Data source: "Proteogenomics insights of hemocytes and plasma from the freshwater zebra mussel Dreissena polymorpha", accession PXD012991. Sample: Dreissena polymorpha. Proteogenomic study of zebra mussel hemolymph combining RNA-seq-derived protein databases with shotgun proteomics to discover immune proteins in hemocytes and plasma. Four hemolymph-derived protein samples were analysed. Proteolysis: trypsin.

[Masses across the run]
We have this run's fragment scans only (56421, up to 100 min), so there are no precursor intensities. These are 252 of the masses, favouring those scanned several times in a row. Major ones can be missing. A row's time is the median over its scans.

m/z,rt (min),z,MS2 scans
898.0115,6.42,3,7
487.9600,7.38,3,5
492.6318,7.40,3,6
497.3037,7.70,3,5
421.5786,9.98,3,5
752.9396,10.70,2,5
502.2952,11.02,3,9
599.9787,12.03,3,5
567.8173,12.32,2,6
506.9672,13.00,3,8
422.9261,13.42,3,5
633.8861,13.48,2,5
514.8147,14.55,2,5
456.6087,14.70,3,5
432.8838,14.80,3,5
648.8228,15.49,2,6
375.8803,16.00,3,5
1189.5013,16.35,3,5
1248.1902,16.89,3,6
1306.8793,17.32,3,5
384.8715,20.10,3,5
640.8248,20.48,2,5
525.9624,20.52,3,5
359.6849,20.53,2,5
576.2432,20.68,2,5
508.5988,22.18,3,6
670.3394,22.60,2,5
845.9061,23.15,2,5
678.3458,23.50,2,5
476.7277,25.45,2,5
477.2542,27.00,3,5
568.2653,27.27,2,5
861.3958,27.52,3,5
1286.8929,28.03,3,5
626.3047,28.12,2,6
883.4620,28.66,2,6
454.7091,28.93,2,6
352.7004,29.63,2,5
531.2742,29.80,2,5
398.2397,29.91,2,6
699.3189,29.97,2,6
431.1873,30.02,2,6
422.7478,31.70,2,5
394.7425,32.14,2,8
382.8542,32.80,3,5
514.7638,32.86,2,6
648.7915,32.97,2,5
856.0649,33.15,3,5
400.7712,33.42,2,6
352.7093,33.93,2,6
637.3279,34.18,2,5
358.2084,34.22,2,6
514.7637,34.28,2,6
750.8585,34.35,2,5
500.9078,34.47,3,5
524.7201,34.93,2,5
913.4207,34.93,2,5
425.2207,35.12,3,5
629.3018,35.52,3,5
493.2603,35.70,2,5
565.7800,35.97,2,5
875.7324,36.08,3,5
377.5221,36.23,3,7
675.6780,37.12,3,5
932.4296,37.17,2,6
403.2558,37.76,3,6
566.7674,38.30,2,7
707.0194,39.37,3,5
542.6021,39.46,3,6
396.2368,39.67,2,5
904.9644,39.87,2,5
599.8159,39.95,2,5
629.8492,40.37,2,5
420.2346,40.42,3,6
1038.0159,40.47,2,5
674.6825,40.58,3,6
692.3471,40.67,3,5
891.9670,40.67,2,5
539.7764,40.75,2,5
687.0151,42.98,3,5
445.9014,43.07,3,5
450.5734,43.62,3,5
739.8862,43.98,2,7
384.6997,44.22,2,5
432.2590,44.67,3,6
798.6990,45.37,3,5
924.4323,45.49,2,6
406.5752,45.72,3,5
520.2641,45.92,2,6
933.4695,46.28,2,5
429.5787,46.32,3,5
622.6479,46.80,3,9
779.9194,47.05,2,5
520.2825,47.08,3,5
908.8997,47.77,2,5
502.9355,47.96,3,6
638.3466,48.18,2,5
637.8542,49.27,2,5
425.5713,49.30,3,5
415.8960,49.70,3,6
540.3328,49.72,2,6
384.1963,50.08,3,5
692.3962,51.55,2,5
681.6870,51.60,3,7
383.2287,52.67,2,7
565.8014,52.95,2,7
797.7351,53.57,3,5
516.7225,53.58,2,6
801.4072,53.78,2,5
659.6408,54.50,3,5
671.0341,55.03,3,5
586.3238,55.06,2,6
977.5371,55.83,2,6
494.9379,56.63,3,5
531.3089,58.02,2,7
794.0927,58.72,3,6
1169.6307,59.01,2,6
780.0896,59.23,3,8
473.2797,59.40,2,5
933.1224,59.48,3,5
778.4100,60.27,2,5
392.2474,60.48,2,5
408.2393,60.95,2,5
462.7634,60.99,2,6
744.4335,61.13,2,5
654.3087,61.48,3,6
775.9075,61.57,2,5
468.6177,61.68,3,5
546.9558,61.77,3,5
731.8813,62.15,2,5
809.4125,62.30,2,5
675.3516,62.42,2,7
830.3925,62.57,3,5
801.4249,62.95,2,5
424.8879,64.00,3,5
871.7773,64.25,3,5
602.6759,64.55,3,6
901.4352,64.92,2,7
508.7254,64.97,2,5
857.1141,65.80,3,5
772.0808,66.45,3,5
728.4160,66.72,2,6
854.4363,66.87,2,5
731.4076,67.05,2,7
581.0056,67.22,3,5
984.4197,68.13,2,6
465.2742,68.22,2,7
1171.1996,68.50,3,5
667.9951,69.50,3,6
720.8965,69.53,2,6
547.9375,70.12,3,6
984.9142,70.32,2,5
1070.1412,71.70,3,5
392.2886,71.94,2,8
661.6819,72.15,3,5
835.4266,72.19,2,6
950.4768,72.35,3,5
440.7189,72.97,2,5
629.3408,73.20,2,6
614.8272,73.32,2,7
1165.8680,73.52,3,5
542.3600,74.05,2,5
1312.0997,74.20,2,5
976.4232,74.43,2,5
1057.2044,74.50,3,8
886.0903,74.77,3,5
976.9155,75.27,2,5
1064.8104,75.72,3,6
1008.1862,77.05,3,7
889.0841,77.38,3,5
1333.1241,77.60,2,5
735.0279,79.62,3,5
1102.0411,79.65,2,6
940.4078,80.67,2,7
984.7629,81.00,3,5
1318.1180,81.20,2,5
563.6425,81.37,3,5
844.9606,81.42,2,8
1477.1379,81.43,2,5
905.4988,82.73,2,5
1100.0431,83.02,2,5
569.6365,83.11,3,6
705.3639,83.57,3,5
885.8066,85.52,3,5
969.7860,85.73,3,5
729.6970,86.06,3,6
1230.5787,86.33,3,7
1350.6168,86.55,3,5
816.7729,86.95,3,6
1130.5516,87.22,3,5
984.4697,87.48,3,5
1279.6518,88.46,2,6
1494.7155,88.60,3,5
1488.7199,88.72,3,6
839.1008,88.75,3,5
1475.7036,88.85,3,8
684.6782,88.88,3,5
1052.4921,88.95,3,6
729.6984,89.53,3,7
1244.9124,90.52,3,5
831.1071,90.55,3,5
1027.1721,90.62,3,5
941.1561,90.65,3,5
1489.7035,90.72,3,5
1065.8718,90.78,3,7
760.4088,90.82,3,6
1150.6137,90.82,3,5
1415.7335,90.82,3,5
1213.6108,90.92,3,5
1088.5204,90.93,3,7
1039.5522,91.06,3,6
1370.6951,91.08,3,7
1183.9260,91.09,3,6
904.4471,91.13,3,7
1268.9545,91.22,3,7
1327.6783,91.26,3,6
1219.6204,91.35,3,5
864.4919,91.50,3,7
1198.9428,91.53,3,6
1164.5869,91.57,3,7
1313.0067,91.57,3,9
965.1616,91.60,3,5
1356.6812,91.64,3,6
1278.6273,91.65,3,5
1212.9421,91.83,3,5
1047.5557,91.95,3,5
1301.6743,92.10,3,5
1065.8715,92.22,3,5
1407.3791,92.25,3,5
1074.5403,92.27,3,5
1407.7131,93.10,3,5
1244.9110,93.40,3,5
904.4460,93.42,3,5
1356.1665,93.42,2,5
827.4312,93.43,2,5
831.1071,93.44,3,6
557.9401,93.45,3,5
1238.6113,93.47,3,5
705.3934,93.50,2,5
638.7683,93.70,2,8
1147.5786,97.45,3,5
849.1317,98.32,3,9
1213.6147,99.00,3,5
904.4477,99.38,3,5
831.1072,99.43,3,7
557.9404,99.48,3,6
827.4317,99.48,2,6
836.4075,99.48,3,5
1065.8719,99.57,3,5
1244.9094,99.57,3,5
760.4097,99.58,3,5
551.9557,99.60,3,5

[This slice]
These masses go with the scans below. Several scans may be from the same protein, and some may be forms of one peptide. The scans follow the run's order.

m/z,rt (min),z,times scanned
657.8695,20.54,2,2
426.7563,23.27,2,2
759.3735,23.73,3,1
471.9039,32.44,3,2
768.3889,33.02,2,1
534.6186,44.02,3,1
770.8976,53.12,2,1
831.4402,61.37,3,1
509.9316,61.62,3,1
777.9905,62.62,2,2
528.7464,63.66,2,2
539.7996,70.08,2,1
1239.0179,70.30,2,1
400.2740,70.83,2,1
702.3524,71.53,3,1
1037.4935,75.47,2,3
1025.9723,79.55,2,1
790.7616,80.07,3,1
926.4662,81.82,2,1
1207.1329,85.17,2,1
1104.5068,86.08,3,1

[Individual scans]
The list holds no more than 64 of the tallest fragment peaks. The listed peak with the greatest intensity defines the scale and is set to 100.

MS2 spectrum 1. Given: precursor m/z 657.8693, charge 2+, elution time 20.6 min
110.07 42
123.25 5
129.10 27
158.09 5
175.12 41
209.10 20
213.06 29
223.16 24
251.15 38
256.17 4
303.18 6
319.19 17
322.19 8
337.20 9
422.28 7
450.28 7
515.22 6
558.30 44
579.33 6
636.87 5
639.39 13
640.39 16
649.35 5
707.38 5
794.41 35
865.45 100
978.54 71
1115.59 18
Peak identities:
m/z 175.12: y1
m/z 303.18: y2
m/z 579.33: y4
m/z 707.38: y5
m/z 794.41: y6
m/z 865.45: y7
m/z 978.54: y8
m/z 1115.59: y9
m/z 558.30: y9^2
m/z 337.20: b3
m/z 450.28: b4
m/z 158.09: y1-17
m/z 319.19: b3-18
m/z 422.28: a4
m/z 649.35: precursor-17^2
m/z 209.10: internal AH
m/z 223.16: internal HL-28
m/z 251.15: internal HL
m/z 322.19: internal AHL
m/z 110.07: imm. H
Peptide candidates:
1. KAHLASQYIQR (prob. 99%)
Protein: RRM domain-containing protein (DPMN_183031, A0A9D4I554)

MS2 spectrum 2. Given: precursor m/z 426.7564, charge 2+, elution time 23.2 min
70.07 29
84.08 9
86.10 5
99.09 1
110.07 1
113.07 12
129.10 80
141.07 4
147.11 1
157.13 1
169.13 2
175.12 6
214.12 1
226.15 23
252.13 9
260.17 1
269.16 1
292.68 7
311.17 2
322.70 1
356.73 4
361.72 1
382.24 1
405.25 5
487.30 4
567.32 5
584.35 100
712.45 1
Peak identities: nothing assigned
Peptide candidates: none found

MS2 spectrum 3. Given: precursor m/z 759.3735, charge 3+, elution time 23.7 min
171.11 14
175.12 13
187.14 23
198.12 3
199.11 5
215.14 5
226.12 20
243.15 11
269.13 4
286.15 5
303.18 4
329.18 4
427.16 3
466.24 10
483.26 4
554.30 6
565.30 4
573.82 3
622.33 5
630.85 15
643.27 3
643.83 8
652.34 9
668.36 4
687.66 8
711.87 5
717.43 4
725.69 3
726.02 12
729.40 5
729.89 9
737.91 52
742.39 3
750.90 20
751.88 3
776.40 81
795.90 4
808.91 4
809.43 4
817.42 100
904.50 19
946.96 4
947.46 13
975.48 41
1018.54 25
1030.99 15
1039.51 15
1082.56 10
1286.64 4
Peak identities:
m/z 175.12: y1
m/z 554.30: y5
m/z 1082.56: y11
m/z 668.36: y13^2
m/z 711.87: y14^2
m/z 817.42: y16^2
m/z 946.96: y19^2
m/z 975.48: y20^2
m/z 1039.51: y21^2
m/z 725.69: y22^3
m/z 199.11: b2
m/z 643.27: b7
m/z 809.43: y8-18
m/z 808.91: y16-17^2
m/z 1030.99: y21-17^2
m/z 171.11: a2
Peptide candidates:
1. TPQGGSDPNSPRPGTATTPQGPR (prob. 90%)
Protein: Uncharacterized protein (DPMN_163159, A0A9D4IR36)

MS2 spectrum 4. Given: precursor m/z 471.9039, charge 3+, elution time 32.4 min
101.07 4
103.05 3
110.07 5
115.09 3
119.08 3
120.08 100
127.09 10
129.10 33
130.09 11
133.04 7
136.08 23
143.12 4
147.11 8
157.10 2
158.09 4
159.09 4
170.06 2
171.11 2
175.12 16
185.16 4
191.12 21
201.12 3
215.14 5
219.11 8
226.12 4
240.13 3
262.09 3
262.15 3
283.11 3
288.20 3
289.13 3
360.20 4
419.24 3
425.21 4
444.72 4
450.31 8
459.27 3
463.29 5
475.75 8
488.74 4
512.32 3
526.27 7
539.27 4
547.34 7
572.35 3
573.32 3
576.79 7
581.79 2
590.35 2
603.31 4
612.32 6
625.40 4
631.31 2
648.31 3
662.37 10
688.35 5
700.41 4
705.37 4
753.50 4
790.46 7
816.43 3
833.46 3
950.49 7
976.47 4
Peak identities: nothing assigned
Peptide candidates: unidentified

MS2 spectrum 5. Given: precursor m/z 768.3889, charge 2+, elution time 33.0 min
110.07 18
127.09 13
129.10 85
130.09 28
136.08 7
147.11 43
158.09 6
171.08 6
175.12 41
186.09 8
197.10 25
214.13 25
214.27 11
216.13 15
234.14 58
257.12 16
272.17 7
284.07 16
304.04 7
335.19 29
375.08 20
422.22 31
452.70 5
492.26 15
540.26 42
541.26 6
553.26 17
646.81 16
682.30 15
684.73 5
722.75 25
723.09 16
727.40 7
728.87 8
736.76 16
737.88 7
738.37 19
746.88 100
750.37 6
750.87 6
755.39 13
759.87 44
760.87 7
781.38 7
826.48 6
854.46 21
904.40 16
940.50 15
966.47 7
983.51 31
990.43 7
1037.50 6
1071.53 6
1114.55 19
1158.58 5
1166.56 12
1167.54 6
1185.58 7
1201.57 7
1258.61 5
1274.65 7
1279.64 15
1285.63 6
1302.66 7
Peak identities:
m/z 147.11: y1
m/z 234.14: y2
m/z 335.19: y3
m/z 422.22: y4
m/z 553.26: y5
m/z 682.30: y6
m/z 781.38: y7
m/z 214.13: b2
m/z 755.39: b6
m/z 854.46: b7
m/z 983.51: b8
m/z 492.26: b8^2
m/z 1114.55: b9
m/z 1201.57: b10
m/z 129.10: y1-18
m/z 130.09: y1-17
m/z 216.13: y2-18
m/z 197.10: b2-17
m/z 738.37: b6-17
m/z 966.47: b8-17
m/z 727.40: a6
m/z 759.87: precursor-17^2
Peptide candidates:
1. GRPC[Carbamidomethyl]K[Carbamyl]IVEMSTSK (prob. 90%)
Protein: Translation initiation factor 5A-like N-terminal domain-containing protein (DPMN_101013, A0A9D4R7Y2)

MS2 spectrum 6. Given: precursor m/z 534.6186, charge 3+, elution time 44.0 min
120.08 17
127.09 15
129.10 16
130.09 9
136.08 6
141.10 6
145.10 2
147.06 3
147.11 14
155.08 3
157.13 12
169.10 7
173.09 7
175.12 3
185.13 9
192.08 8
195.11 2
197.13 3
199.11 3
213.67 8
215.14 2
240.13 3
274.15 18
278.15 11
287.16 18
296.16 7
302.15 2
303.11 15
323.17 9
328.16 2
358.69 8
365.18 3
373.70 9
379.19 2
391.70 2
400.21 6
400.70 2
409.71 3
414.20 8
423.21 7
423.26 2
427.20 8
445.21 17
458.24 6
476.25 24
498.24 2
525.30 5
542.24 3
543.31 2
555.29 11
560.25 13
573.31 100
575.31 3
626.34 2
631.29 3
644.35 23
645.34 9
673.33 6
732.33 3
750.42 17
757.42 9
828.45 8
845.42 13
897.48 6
Peak identities: nothing assigned
Peptide candidates: unassigned

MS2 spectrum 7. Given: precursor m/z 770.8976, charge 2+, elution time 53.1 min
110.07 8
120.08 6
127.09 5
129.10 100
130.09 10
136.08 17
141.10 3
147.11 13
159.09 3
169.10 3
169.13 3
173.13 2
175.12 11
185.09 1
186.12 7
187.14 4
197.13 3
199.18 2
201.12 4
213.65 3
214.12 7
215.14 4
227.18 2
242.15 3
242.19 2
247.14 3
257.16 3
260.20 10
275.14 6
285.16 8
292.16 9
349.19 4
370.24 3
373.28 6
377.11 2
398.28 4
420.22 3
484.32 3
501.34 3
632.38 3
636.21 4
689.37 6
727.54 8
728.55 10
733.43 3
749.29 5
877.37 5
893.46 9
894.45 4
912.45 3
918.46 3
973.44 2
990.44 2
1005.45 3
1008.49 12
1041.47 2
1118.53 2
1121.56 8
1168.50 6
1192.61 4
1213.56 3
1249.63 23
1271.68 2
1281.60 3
Peak identities:
m/z 147.11: y1
m/z 260.20: y2
m/z 373.28: y3
m/z 501.34: y4
m/z 632.38: y5
m/z 733.43: y6
m/z 893.46: y7
m/z 1008.49: y8
m/z 1121.56: y9
m/z 1192.61: y10
m/z 1249.63: y11
m/z 689.37: y12^2
m/z 292.16: b2
m/z 349.19: b3
m/z 420.22: b4
m/z 1168.50: b10
m/z 1281.60: b11
m/z 129.10: y1-18
m/z 130.09: y1-17
m/z 242.19: y2-18
m/z 484.32: y4-17
m/z 275.14: b2-17
m/z 242.15: internal GAI
m/z 257.16: internal KGA
m/z 370.24: internal KGAI
m/z 377.11: internal DC[Carbamidomethyl]T
m/z 136.08: imm. Y
Peptide candidates:
1. YKGAIDC[Carbamidomethyl]TMQILK (prob. 99%)
Protein: ADP/ATP translocase (DPMN_023716, A0A9D4RBM8)

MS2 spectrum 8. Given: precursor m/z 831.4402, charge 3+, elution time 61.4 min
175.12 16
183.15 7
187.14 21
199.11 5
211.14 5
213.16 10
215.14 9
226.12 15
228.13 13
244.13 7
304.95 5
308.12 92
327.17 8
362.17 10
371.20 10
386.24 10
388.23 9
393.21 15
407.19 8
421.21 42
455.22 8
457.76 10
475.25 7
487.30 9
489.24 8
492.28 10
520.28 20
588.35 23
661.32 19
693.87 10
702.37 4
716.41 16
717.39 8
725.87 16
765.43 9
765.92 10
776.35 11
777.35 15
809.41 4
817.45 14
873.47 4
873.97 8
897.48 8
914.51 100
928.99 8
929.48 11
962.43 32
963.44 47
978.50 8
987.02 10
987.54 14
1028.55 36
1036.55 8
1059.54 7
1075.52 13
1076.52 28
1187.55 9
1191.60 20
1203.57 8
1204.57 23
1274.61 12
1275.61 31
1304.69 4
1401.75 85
Peak identities:
m/z 175.12: y1
m/z 388.23: y3
m/z 487.30: y4
m/z 588.35: y5
m/z 716.41: y6
m/z 817.45: y7
m/z 914.51: y8
m/z 457.76: y8^2
m/z 1028.55: y9
m/z 1191.60: y10
m/z 1304.69: y11
m/z 1401.75: y12
m/z 765.43: y13^2
m/z 873.47: y15^2
m/z 987.02: y17^2
m/z 1036.55: y18^2
m/z 308.12: b3
m/z 421.21: b4
m/z 520.28: b5
m/z 371.20: y3-17
m/z 897.48: y8-17
m/z 928.99: y16-17^2
m/z 978.50: y17-17^2
m/z 393.21: a4
m/z 492.28: a5
m/z 183.15: internal PL-28
m/z 199.11: internal PT
m/z 211.14: internal PL
m/z 213.16: internal LV
m/z 228.13: internal VQ
m/z 244.13: internal DK
m/z 327.17: internal PTQ
m/z 873.97: y15^2 13C
Peptide candidates:
1. SGYLVVQTDKPLYNPTQTVNVR (prob. 75%)
2. something else (prob. 25%)

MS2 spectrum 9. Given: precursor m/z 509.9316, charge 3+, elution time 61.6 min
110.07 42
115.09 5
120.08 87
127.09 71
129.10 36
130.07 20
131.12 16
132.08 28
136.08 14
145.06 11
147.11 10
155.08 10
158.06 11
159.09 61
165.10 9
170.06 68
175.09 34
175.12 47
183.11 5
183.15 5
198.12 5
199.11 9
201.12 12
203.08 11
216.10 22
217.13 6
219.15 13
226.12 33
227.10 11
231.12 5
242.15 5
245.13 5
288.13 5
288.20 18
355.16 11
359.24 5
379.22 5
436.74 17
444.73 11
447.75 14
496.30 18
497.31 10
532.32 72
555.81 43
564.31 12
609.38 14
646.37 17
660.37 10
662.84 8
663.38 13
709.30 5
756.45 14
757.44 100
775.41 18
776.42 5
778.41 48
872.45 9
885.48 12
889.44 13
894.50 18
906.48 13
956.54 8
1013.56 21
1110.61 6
Peak identities:
m/z 175.12: y1
m/z 288.20: y2
m/z 359.24: y3
m/z 496.30: y4
m/z 609.38: y5
m/z 756.45: y6
m/z 885.48: y7
m/z 956.54: y8
m/z 1013.56: y9
m/z 1110.61: y10
m/z 555.81: y10^2
m/z 203.08: b2
m/z 175.09: a2
m/z 216.10: internal SGA
m/z 226.12: internal GAP
m/z 355.16: internal PGAE
m/z 110.07: imm. H
m/z 120.08: imm. F
Peptide candidates:
1. AMSGAPGAEFLHALR (prob. 99%)
Protein: Elongation factor 1-beta (DPMN_048527, A0A9D4DBS4)

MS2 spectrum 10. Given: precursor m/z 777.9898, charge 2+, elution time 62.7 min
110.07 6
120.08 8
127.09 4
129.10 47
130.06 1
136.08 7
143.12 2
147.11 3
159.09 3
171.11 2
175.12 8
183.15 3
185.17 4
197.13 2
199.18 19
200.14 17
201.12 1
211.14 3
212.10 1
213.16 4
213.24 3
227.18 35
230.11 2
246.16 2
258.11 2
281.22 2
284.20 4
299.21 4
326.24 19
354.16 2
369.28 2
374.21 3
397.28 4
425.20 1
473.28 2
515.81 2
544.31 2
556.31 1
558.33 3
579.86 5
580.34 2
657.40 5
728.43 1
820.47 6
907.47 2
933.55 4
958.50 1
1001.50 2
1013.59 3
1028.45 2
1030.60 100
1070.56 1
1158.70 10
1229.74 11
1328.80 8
Peak identities:
m/z 175.12: y1
m/z 558.33: y5
m/z 657.40: y6
m/z 820.47: y7
m/z 933.55: y8
m/z 1030.60: y9
m/z 515.81: y9^2
m/z 1158.70: y10
m/z 579.86: y10^2
m/z 1229.74: y11
m/z 1328.80: y12
m/z 227.18: b2
m/z 326.24: b3
m/z 397.28: b4
m/z 199.18: a2
m/z 369.28: a4
m/z 143.12: internal VA-28
m/z 171.11: internal VA
m/z 183.15: internal PL-28
m/z 185.17: internal IV-28
m/z 200.14: internal AK
m/z 211.14: internal PL
m/z 213.16: internal IV
m/z 284.20: internal IVA
m/z 299.21: internal VAK
m/z 374.21: internal PLY
m/z 473.28: internal PLYV
m/z 544.31: internal PLYVA
m/z 136.08: imm. Y
Peptide candidates:
1. IIVAKPLYVALAQR (prob. 99%)
Protein: RRM domain-containing protein (DPMN_183031, A0A9D4I554)

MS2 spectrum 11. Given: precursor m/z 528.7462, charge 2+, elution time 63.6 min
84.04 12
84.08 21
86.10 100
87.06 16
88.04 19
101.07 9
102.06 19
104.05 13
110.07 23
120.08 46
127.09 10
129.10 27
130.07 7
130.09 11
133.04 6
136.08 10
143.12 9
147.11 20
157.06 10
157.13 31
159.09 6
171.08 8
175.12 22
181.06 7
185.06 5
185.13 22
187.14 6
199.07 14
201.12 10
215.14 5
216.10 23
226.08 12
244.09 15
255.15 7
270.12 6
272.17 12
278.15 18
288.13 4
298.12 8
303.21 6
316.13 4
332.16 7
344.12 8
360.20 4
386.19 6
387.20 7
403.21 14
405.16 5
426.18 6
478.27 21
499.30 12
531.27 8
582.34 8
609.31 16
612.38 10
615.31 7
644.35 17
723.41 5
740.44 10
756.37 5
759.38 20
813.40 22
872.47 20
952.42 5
Peak identities:
m/z 147.11: y1
m/z 278.15: y2
m/z 478.27: y4
m/z 609.31: y5
m/z 756.37: y6
m/z 813.40: y7
m/z 244.09: b2
m/z 129.10: y1-18
m/z 130.09: y1-17
m/z 226.08: b2-18
m/z 87.06: a1
m/z 216.10: a2
m/z 332.16: internal MSL
m/z 84.04: imm. E-18
m/z 84.08: imm. K-17
m/z 86.10: imm. L/I
m/z 102.06: imm. E
m/z 104.05: imm. M
m/z 120.08: imm. F
Peptide candidates:
1. NEGFMSLMK (prob. 99%)
Protein: ADP/ATP translocase (DPMN_023716, A0A9D4RBM8)

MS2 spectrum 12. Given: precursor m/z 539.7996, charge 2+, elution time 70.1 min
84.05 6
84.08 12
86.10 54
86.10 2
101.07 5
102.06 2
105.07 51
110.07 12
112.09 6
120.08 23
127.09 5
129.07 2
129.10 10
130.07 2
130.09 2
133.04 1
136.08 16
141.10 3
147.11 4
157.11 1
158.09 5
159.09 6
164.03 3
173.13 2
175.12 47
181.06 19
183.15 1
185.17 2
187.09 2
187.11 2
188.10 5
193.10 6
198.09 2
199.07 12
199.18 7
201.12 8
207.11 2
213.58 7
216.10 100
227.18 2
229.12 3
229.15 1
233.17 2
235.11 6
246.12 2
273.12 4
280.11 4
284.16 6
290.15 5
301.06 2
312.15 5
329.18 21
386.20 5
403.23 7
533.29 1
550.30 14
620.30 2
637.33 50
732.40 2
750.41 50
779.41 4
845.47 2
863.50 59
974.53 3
Peak identities:
m/z 175.12: y1
m/z 290.15: y2
m/z 403.23: y3
m/z 550.30: y4
m/z 637.33: y5
m/z 750.41: y6
m/z 863.50: y7
m/z 216.10: b2
m/z 329.18: b3
m/z 157.11: y1-18
m/z 158.09: y1-17
m/z 273.12: y2-17
m/z 386.20: y3-17
m/z 620.30: y5-17
m/z 732.40: y6-18
m/z 974.53: y8-17
m/z 198.09: b2-18
m/z 199.07: b2-17
m/z 312.15: b3-17
m/z 188.10: a2
m/z 173.13: internal LS-28
m/z 199.18: internal LL-28
m/z 201.12: internal LS
m/z 207.11: internal SF-28
m/z 227.18: internal LL
m/z 229.12: internal ID
m/z 235.11: internal SF
m/z 84.05: imm. Q-17
m/z 86.10: imm. L/I
m/z 101.07: imm. Q
m/z 112.09: imm. R-17
m/z 120.08: imm. F
Peptide candidates:
1. SQLLSFIDR (prob. 99%)
Protein: DNA replication licensing factor MCM7 (MCM7, A0A9D4FU75)

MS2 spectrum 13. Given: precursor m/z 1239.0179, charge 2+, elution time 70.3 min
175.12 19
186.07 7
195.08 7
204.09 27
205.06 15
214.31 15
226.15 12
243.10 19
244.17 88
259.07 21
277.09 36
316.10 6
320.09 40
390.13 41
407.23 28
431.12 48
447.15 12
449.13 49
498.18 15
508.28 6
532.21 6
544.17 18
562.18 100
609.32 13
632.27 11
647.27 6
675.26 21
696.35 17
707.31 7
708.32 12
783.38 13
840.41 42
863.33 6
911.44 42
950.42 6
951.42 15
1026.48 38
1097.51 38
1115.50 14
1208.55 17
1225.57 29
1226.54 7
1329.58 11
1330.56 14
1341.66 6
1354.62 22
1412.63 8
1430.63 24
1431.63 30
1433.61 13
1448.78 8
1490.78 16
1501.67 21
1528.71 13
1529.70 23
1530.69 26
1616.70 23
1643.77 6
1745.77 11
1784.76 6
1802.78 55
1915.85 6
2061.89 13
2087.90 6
Peak identities:
m/z 244.17: y2
m/z 407.23: y3
m/z 508.28: y4
m/z 609.32: y5
m/z 696.35: y6
m/z 783.38: y7
m/z 840.41: y8
m/z 911.44: y9
m/z 1026.48: y10
m/z 1097.51: y11
m/z 1225.57: y12
m/z 1354.62: y13
m/z 1501.67: y14
m/z 1616.70: y15
m/z 1745.77: y16
m/z 1802.78: y17
m/z 1915.85: y18
m/z 2087.90: y20
m/z 243.10: b2
m/z 390.13: b3
m/z 447.15: b4
m/z 562.18: b5
m/z 675.26: b6
m/z 226.15: y2-18
m/z 1208.55: y12-17
m/z 1784.76: y17-18
m/z 498.18: b5-64
m/z 544.17: b5-18
m/z 647.27: a6
m/z 205.06: internal M[Oxidation]G
m/z 259.07: internal EM[Oxidation]-18
m/z 277.09: internal EM[Oxidation]
m/z 320.09: internal M[Oxidation]GD
m/z 449.13: internal EM[Oxidation]GD
Peptide candidates:
1. [Acetyl]-AEM[Oxidation]GDIGEDFEQADAGSSTTYPK (prob. 99%)
Protein: Translation initiation factor 5A-like N-terminal domain-containing protein (DPMN_101013, A0A9D4R7Y2)

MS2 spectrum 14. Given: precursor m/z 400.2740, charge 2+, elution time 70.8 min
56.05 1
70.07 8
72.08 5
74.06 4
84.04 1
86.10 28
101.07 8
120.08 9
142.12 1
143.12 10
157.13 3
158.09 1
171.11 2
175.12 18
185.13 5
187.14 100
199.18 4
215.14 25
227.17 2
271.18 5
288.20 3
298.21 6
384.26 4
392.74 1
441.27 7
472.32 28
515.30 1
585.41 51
Peak identities:
m/z 175.12: y1
m/z 288.20: y2
m/z 472.32: y4
m/z 585.41: y5
m/z 215.14: b2
m/z 158.09: y1-17
m/z 271.18: y2-17
m/z 384.26: y3-17
m/z 74.06: a1
m/z 187.14: a2
m/z 157.13: internal LA-28
m/z 185.13: internal LA
m/z 199.18: internal LL-28
m/z 227.17: internal LL
m/z 298.21: internal LLA
m/z 86.10: imm. L/I
Peptide candidates:
1. TLLALLR (prob. 95%)
Protein: DNA replication licensing factor MCM7 (MCM7, A0A9D4FU75)

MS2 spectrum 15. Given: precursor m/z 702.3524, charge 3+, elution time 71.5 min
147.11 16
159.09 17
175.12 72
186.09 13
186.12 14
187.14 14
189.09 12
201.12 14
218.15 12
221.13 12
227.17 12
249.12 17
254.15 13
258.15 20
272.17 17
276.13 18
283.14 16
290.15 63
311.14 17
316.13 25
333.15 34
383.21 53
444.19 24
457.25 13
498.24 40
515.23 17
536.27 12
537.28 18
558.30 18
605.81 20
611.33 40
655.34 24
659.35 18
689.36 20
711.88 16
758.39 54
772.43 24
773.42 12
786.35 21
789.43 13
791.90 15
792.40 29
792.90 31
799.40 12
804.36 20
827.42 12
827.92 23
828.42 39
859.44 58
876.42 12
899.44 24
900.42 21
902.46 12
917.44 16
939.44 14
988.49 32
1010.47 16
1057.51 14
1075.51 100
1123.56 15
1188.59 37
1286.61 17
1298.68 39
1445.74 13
Peak identities:
m/z 175.12: y1
m/z 383.21: y3
m/z 498.24: y4
m/z 611.33: y5
m/z 758.39: y6
m/z 859.44: y7
m/z 988.49: y8
m/z 1075.51: y9
m/z 1188.59: y10
m/z 1445.74: y13
m/z 186.09: b2
m/z 333.15: b3
m/z 804.36: b8
m/z 917.44: b9
m/z 1057.51: y9-18
m/z 316.13: b3-17
m/z 444.19: b4-17
m/z 515.23: b5-17
m/z 786.35: b8-18
m/z 899.44: b9-18
m/z 900.42: b9-17
m/z 201.12: internal LS
m/z 221.13: internal TF-28
m/z 227.17: internal LL
m/z 249.12: internal TF
m/z 258.15: internal SGL
m/z 276.13: internal FQ
Peptide candidates:
1. QGFQAQSGLLSETFLDAHR (prob. 99%)
Protein: DNA replication licensing factor MCM7 (MCM7, A0A9D4FU75)

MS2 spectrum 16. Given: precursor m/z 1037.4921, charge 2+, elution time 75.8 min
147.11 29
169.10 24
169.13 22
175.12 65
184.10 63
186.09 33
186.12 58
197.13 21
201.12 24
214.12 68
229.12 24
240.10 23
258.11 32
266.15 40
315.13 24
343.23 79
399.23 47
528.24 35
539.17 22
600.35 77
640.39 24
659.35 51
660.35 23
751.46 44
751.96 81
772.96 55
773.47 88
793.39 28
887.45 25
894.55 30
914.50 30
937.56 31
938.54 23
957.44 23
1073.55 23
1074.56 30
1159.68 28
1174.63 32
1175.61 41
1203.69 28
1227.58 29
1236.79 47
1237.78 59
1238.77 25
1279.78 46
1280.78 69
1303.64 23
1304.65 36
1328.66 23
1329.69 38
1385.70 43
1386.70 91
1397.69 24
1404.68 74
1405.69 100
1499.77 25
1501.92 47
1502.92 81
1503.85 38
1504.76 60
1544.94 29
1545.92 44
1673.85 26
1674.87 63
Peak identities:
m/z 175.12: y1
m/z 600.35: y6
m/z 914.50: y10
m/z 1328.66: y13
m/z 1385.70: y14
m/z 1386.70: y14 13C
Peptide candidates:
1. Q[Deamidated]GDGTDIGPWMSAGVPGASLR with an M+1 precursor (prob. 60%)
2. QGDGTDIGPWMSAGVPGASLR with an M+2 precursor (prob. 15%)
3. something else (prob. 25%)
Protein: Carboxypeptidase Q (DPMN_095497, A0A9D4R4J0), if the peptide is right

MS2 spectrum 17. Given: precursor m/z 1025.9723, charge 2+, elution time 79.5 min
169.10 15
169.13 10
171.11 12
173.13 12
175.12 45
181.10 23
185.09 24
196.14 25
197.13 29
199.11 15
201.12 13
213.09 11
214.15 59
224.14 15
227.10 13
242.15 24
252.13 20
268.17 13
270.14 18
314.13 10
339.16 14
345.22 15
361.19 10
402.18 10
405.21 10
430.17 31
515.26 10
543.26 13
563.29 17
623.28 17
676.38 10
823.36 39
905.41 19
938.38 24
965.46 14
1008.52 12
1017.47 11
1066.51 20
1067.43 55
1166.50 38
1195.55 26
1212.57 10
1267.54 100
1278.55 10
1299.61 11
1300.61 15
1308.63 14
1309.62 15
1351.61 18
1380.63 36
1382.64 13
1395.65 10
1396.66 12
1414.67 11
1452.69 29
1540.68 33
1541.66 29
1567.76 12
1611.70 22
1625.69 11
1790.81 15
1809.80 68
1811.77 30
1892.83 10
Peak identities:
m/z 175.12: y1
m/z 361.19: y2
m/z 623.28: y4
m/z 823.36: y6
m/z 938.38: y7
m/z 1067.43: y8
m/z 1166.50: y9
m/z 1267.54: y10
m/z 1380.63: y11
m/z 1540.68: y12
m/z 1611.70: y13
m/z 1809.80: y15
m/z 905.41: y15^2
m/z 242.15: b2
m/z 1299.61: b12
m/z 224.14: b2-18
m/z 214.15: a2
m/z 1017.47: precursor-17^2
m/z 171.11: internal PT-28
m/z 173.13: internal TV-28
m/z 181.10: internal PT-18
m/z 199.11: internal PT
m/z 201.12: internal TV
m/z 252.13: internal PTA-18
m/z 270.14: internal PTA
m/z 430.17: internal PTAC[Carbamidomethyl]
m/z 543.26: internal PTAC[Carbamidomethyl]I
m/z 1300.61: b12 13C
Peptide candidates:
1. QIPTAC[Carbamidomethyl]ITVEDAEMMWR (prob. 99%)
Protein: Carboxypeptidase Q (DPMN_095497, A0A9D4R4J0)

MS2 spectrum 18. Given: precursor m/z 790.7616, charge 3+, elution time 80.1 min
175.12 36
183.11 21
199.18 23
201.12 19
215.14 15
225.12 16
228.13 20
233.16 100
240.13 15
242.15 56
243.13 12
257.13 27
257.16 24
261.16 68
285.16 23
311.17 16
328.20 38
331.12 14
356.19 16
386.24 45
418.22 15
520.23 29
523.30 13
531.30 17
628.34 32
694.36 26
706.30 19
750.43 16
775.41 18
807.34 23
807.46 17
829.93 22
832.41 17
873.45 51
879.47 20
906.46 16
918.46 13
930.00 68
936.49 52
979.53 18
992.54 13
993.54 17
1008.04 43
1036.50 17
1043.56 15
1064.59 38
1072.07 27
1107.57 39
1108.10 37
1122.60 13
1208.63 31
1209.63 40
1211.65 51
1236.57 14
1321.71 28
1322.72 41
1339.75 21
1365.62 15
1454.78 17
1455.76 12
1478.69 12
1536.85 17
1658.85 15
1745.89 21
Peak identities:
m/z 175.12: y1
m/z 418.22: y3
m/z 531.30: y4
m/z 694.36: y5
m/z 936.49: y7
m/z 1064.59: y8
m/z 1211.65: y9
m/z 1339.75: y10
m/z 1454.78: y11
m/z 1658.85: y13
m/z 829.93: y13^2
m/z 1745.89: y14
m/z 873.45: y14^2
m/z 930.00: y15^2
m/z 979.53: y16^2
m/z 1008.04: y17^2
m/z 1043.56: y18^2
m/z 1072.07: y19^2
m/z 1107.57: y20^2
m/z 228.13: b3
m/z 285.16: b4
m/z 356.19: b5
m/z 1322.72: y10-17
m/z 257.16: a4
m/z 328.20: a5
m/z 183.11: internal LS-18
m/z 201.12: internal LS
m/z 215.14: internal EL-28
m/z 225.12: internal EL-18
m/z 243.13: internal EL
Peptide candidates:
1. GVAGAGVLSGFDKFKELYLGWR (prob. 99%)
Protein: ADP/ATP translocase (DPMN_023716, A0A9D4RBM8)

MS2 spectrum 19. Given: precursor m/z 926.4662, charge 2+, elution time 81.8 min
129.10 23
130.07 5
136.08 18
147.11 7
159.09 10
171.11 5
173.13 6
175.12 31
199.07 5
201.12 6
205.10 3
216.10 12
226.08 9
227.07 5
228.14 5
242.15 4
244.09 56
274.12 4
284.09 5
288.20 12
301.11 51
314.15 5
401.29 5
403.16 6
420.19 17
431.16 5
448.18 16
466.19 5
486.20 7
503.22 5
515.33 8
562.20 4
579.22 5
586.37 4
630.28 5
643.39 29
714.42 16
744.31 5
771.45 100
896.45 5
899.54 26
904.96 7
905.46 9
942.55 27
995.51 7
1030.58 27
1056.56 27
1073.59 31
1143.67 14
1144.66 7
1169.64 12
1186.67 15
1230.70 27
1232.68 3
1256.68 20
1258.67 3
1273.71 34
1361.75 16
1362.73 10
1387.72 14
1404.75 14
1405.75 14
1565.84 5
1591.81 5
Compared with scan 11, this peptide measures about 795.44 Da heavier. Recurring here: scan 11's b2. Shifted by that mass: scan 11's y1 to 942.55 (y9 here), y2 to 1073.59 (y10 here), y4 to 1273.71 (y12 here), y5 to 1404.75 (y13 here).
Peak identities:
m/z 175.12: y1
m/z 288.20: y2
m/z 401.29: y3
m/z 515.33: y4
m/z 586.37: y5
m/z 643.39: y6
m/z 714.42: y7
m/z 771.45: y8
m/z 942.55: y9
m/z 1073.59: y10
m/z 1186.67: y11
m/z 1273.71: y12
m/z 1404.75: y13
m/z 244.09: b2
m/z 301.11: b3
m/z 448.18: b4
m/z 579.22: b5
m/z 1056.56: y10-17
m/z 1169.64: y11-17
m/z 1256.68: y12-17
m/z 1387.72: y13-17
m/z 1591.81: y15-17
m/z 226.08: b2-18
m/z 227.07: b2-17
m/z 284.09: b3-17
m/z 431.16: b4-17
m/z 562.20: b5-17
m/z 216.10: a2
m/z 420.19: a4
m/z 173.13: internal SL-28
m/z 201.12: internal SL
m/z 205.10: internal GF
m/z 228.14: internal NI
m/z 1405.75: y13 13C
Peptide candidates:
1. NEGFMSLMK[Carbamyl]GAGANILR (prob. 90%)
Protein: ADP/ATP translocase (DPMN_023716, A0A9D4RBM8)

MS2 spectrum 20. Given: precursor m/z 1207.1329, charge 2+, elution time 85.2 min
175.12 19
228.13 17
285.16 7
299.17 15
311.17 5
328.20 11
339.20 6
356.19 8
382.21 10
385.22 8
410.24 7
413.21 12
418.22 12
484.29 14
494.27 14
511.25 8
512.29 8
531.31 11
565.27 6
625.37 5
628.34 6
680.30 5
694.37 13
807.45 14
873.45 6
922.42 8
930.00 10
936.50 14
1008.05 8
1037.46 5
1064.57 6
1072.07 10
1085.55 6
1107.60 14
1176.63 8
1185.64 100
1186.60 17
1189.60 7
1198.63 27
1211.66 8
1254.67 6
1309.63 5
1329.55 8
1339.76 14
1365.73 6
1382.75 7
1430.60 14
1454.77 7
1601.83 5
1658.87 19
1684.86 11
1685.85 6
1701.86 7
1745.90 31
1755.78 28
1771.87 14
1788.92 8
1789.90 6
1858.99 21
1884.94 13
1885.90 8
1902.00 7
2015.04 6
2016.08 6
Peak identities: nothing assigned
Peptide candidates: unassigned

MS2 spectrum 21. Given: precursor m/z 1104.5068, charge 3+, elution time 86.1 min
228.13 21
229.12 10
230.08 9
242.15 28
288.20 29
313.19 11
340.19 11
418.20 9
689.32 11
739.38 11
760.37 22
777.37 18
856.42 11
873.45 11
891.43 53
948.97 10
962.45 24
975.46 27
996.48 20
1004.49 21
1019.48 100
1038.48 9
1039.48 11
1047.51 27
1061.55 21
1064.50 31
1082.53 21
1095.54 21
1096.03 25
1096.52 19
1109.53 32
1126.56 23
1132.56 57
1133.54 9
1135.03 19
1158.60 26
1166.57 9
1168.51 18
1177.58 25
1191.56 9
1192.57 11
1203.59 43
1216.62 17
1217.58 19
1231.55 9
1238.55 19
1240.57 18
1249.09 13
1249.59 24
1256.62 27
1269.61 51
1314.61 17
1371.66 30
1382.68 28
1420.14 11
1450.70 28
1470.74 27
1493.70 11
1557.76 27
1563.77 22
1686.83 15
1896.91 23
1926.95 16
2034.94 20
Peak identities:
m/z 689.32: y5
m/z 760.37: y6
m/z 873.45: y7
m/z 1004.49: y8
m/z 1132.56: y9
m/z 1269.61: y10
m/z 1382.68: y11
m/z 1926.95: y16
m/z 1135.03: y19^2
m/z 1191.56: y20^2
m/z 1249.09: y21^2
m/z 228.13: b2
m/z 856.42: y7-17
m/z 1240.57: y21-17^2
m/z 1249.59: y21^2 13C
Peptide candidates:
1. LNDDEDIDIDNITDNDVIHQMLAWEAQR (prob. 90%)
Protein: VWFA domain-containing protein (DPMN_113923, A0A9D4KJ73)

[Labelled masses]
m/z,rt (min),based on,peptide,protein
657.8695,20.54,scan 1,KAHLASQYIQR,RRM domain-containing protein (A0A9D4I554)
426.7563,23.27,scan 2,not assigned,-
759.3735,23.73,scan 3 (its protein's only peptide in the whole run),TPQGGSDPNSPRPGTATTPQGPR,Uncharacterized protein (A0A9D4IR36) (rests on one peptide)
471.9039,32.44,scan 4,not assigned,-
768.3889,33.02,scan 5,GRPC[Carbamidomethyl]K[Carbamyl]IVEMSTSK,Translation initiation factor 5A-like N-terminal domain-containing protein (A0A9D4R7Y2)
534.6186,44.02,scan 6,not assigned,-
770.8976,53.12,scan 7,YKGAIDC[Carbamidomethyl]TMQILK,ADP/ATP translocase (A0A9D4RBM8)
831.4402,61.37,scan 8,SGYLVVQTDKPLYNPTQTVNVR (uncertain),-
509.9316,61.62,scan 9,AMSGAPGAEFLHALR,Elongation factor 1-beta (A0A9D4DBS4)
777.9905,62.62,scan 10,IIVAKPLYVALAQR,RRM domain-containing protein (A0A9D4I554)
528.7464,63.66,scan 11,NEGFMSLMK,ADP/ATP translocase (A0A9D4RBM8)
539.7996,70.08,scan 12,SQLLSFIDR,MCM7
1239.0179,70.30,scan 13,[Acetyl]-AEM[Oxidation]GDIGEDFEQADAGSSTTYPK,Translation initiation factor 5A-like N-terminal domain-containing protein (A0A9D4R7Y2)
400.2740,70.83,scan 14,TLLALLR,MCM7
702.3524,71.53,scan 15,QGFQAQSGLLSETFLDAHR,MCM7
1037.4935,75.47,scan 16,Q[Deamidated]GDGTDIGPWMSAGVPGASLR with an M+1 precursor (uncertain),"Carboxypeptidase Q (A0A9D4R4J0), if the peptide is right"
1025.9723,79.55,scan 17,QIPTAC[Carbamidomethyl]ITVEDAEMMWR,Carboxypeptidase Q (A0A9D4R4J0)
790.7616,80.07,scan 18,GVAGAGVLSGFDKFKELYLGWR,ADP/ATP translocase (A0A9D4RBM8)
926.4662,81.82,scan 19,NEGFMSLMK[Carbamyl]GAGANILR,ADP/ATP translocase (A0A9D4RBM8)
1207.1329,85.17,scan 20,not assigned,-
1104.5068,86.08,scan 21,LNDDEDIDIDNITDNDVIHQMLAWEAQR,VWFA domain-containing protein (A0A9D4KJ73)

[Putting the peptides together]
- Scans 1 and 10: 2 peptides of RRM domain-containing protein (DPMN_183031, A0A9D4I554). These scans cover residues 50-63 and 68-78 of its 139 residues.
- Scans 5 and 13: 2 peptides of Translation initiation factor 5A-like N-terminal domain-containing protein (DPMN_101013, A0A9D4R7Y2). These scans cover residues 2-24 and 39-51 of its 62 residues.
- Scans 7, 11, 18 and 19: 4 peptides of ADP/ATP translocase (DPMN_023716, A0A9D4RBM8). These scans cover residues 254-305 of its 310 residues.
- Scans 12, 14 and 15: 3 peptides of DNA replication licensing factor MCM7 (MCM7, A0A9D4FU75). These scans cover residues 285-303, 389-397 and 606-612 of its 722 residues.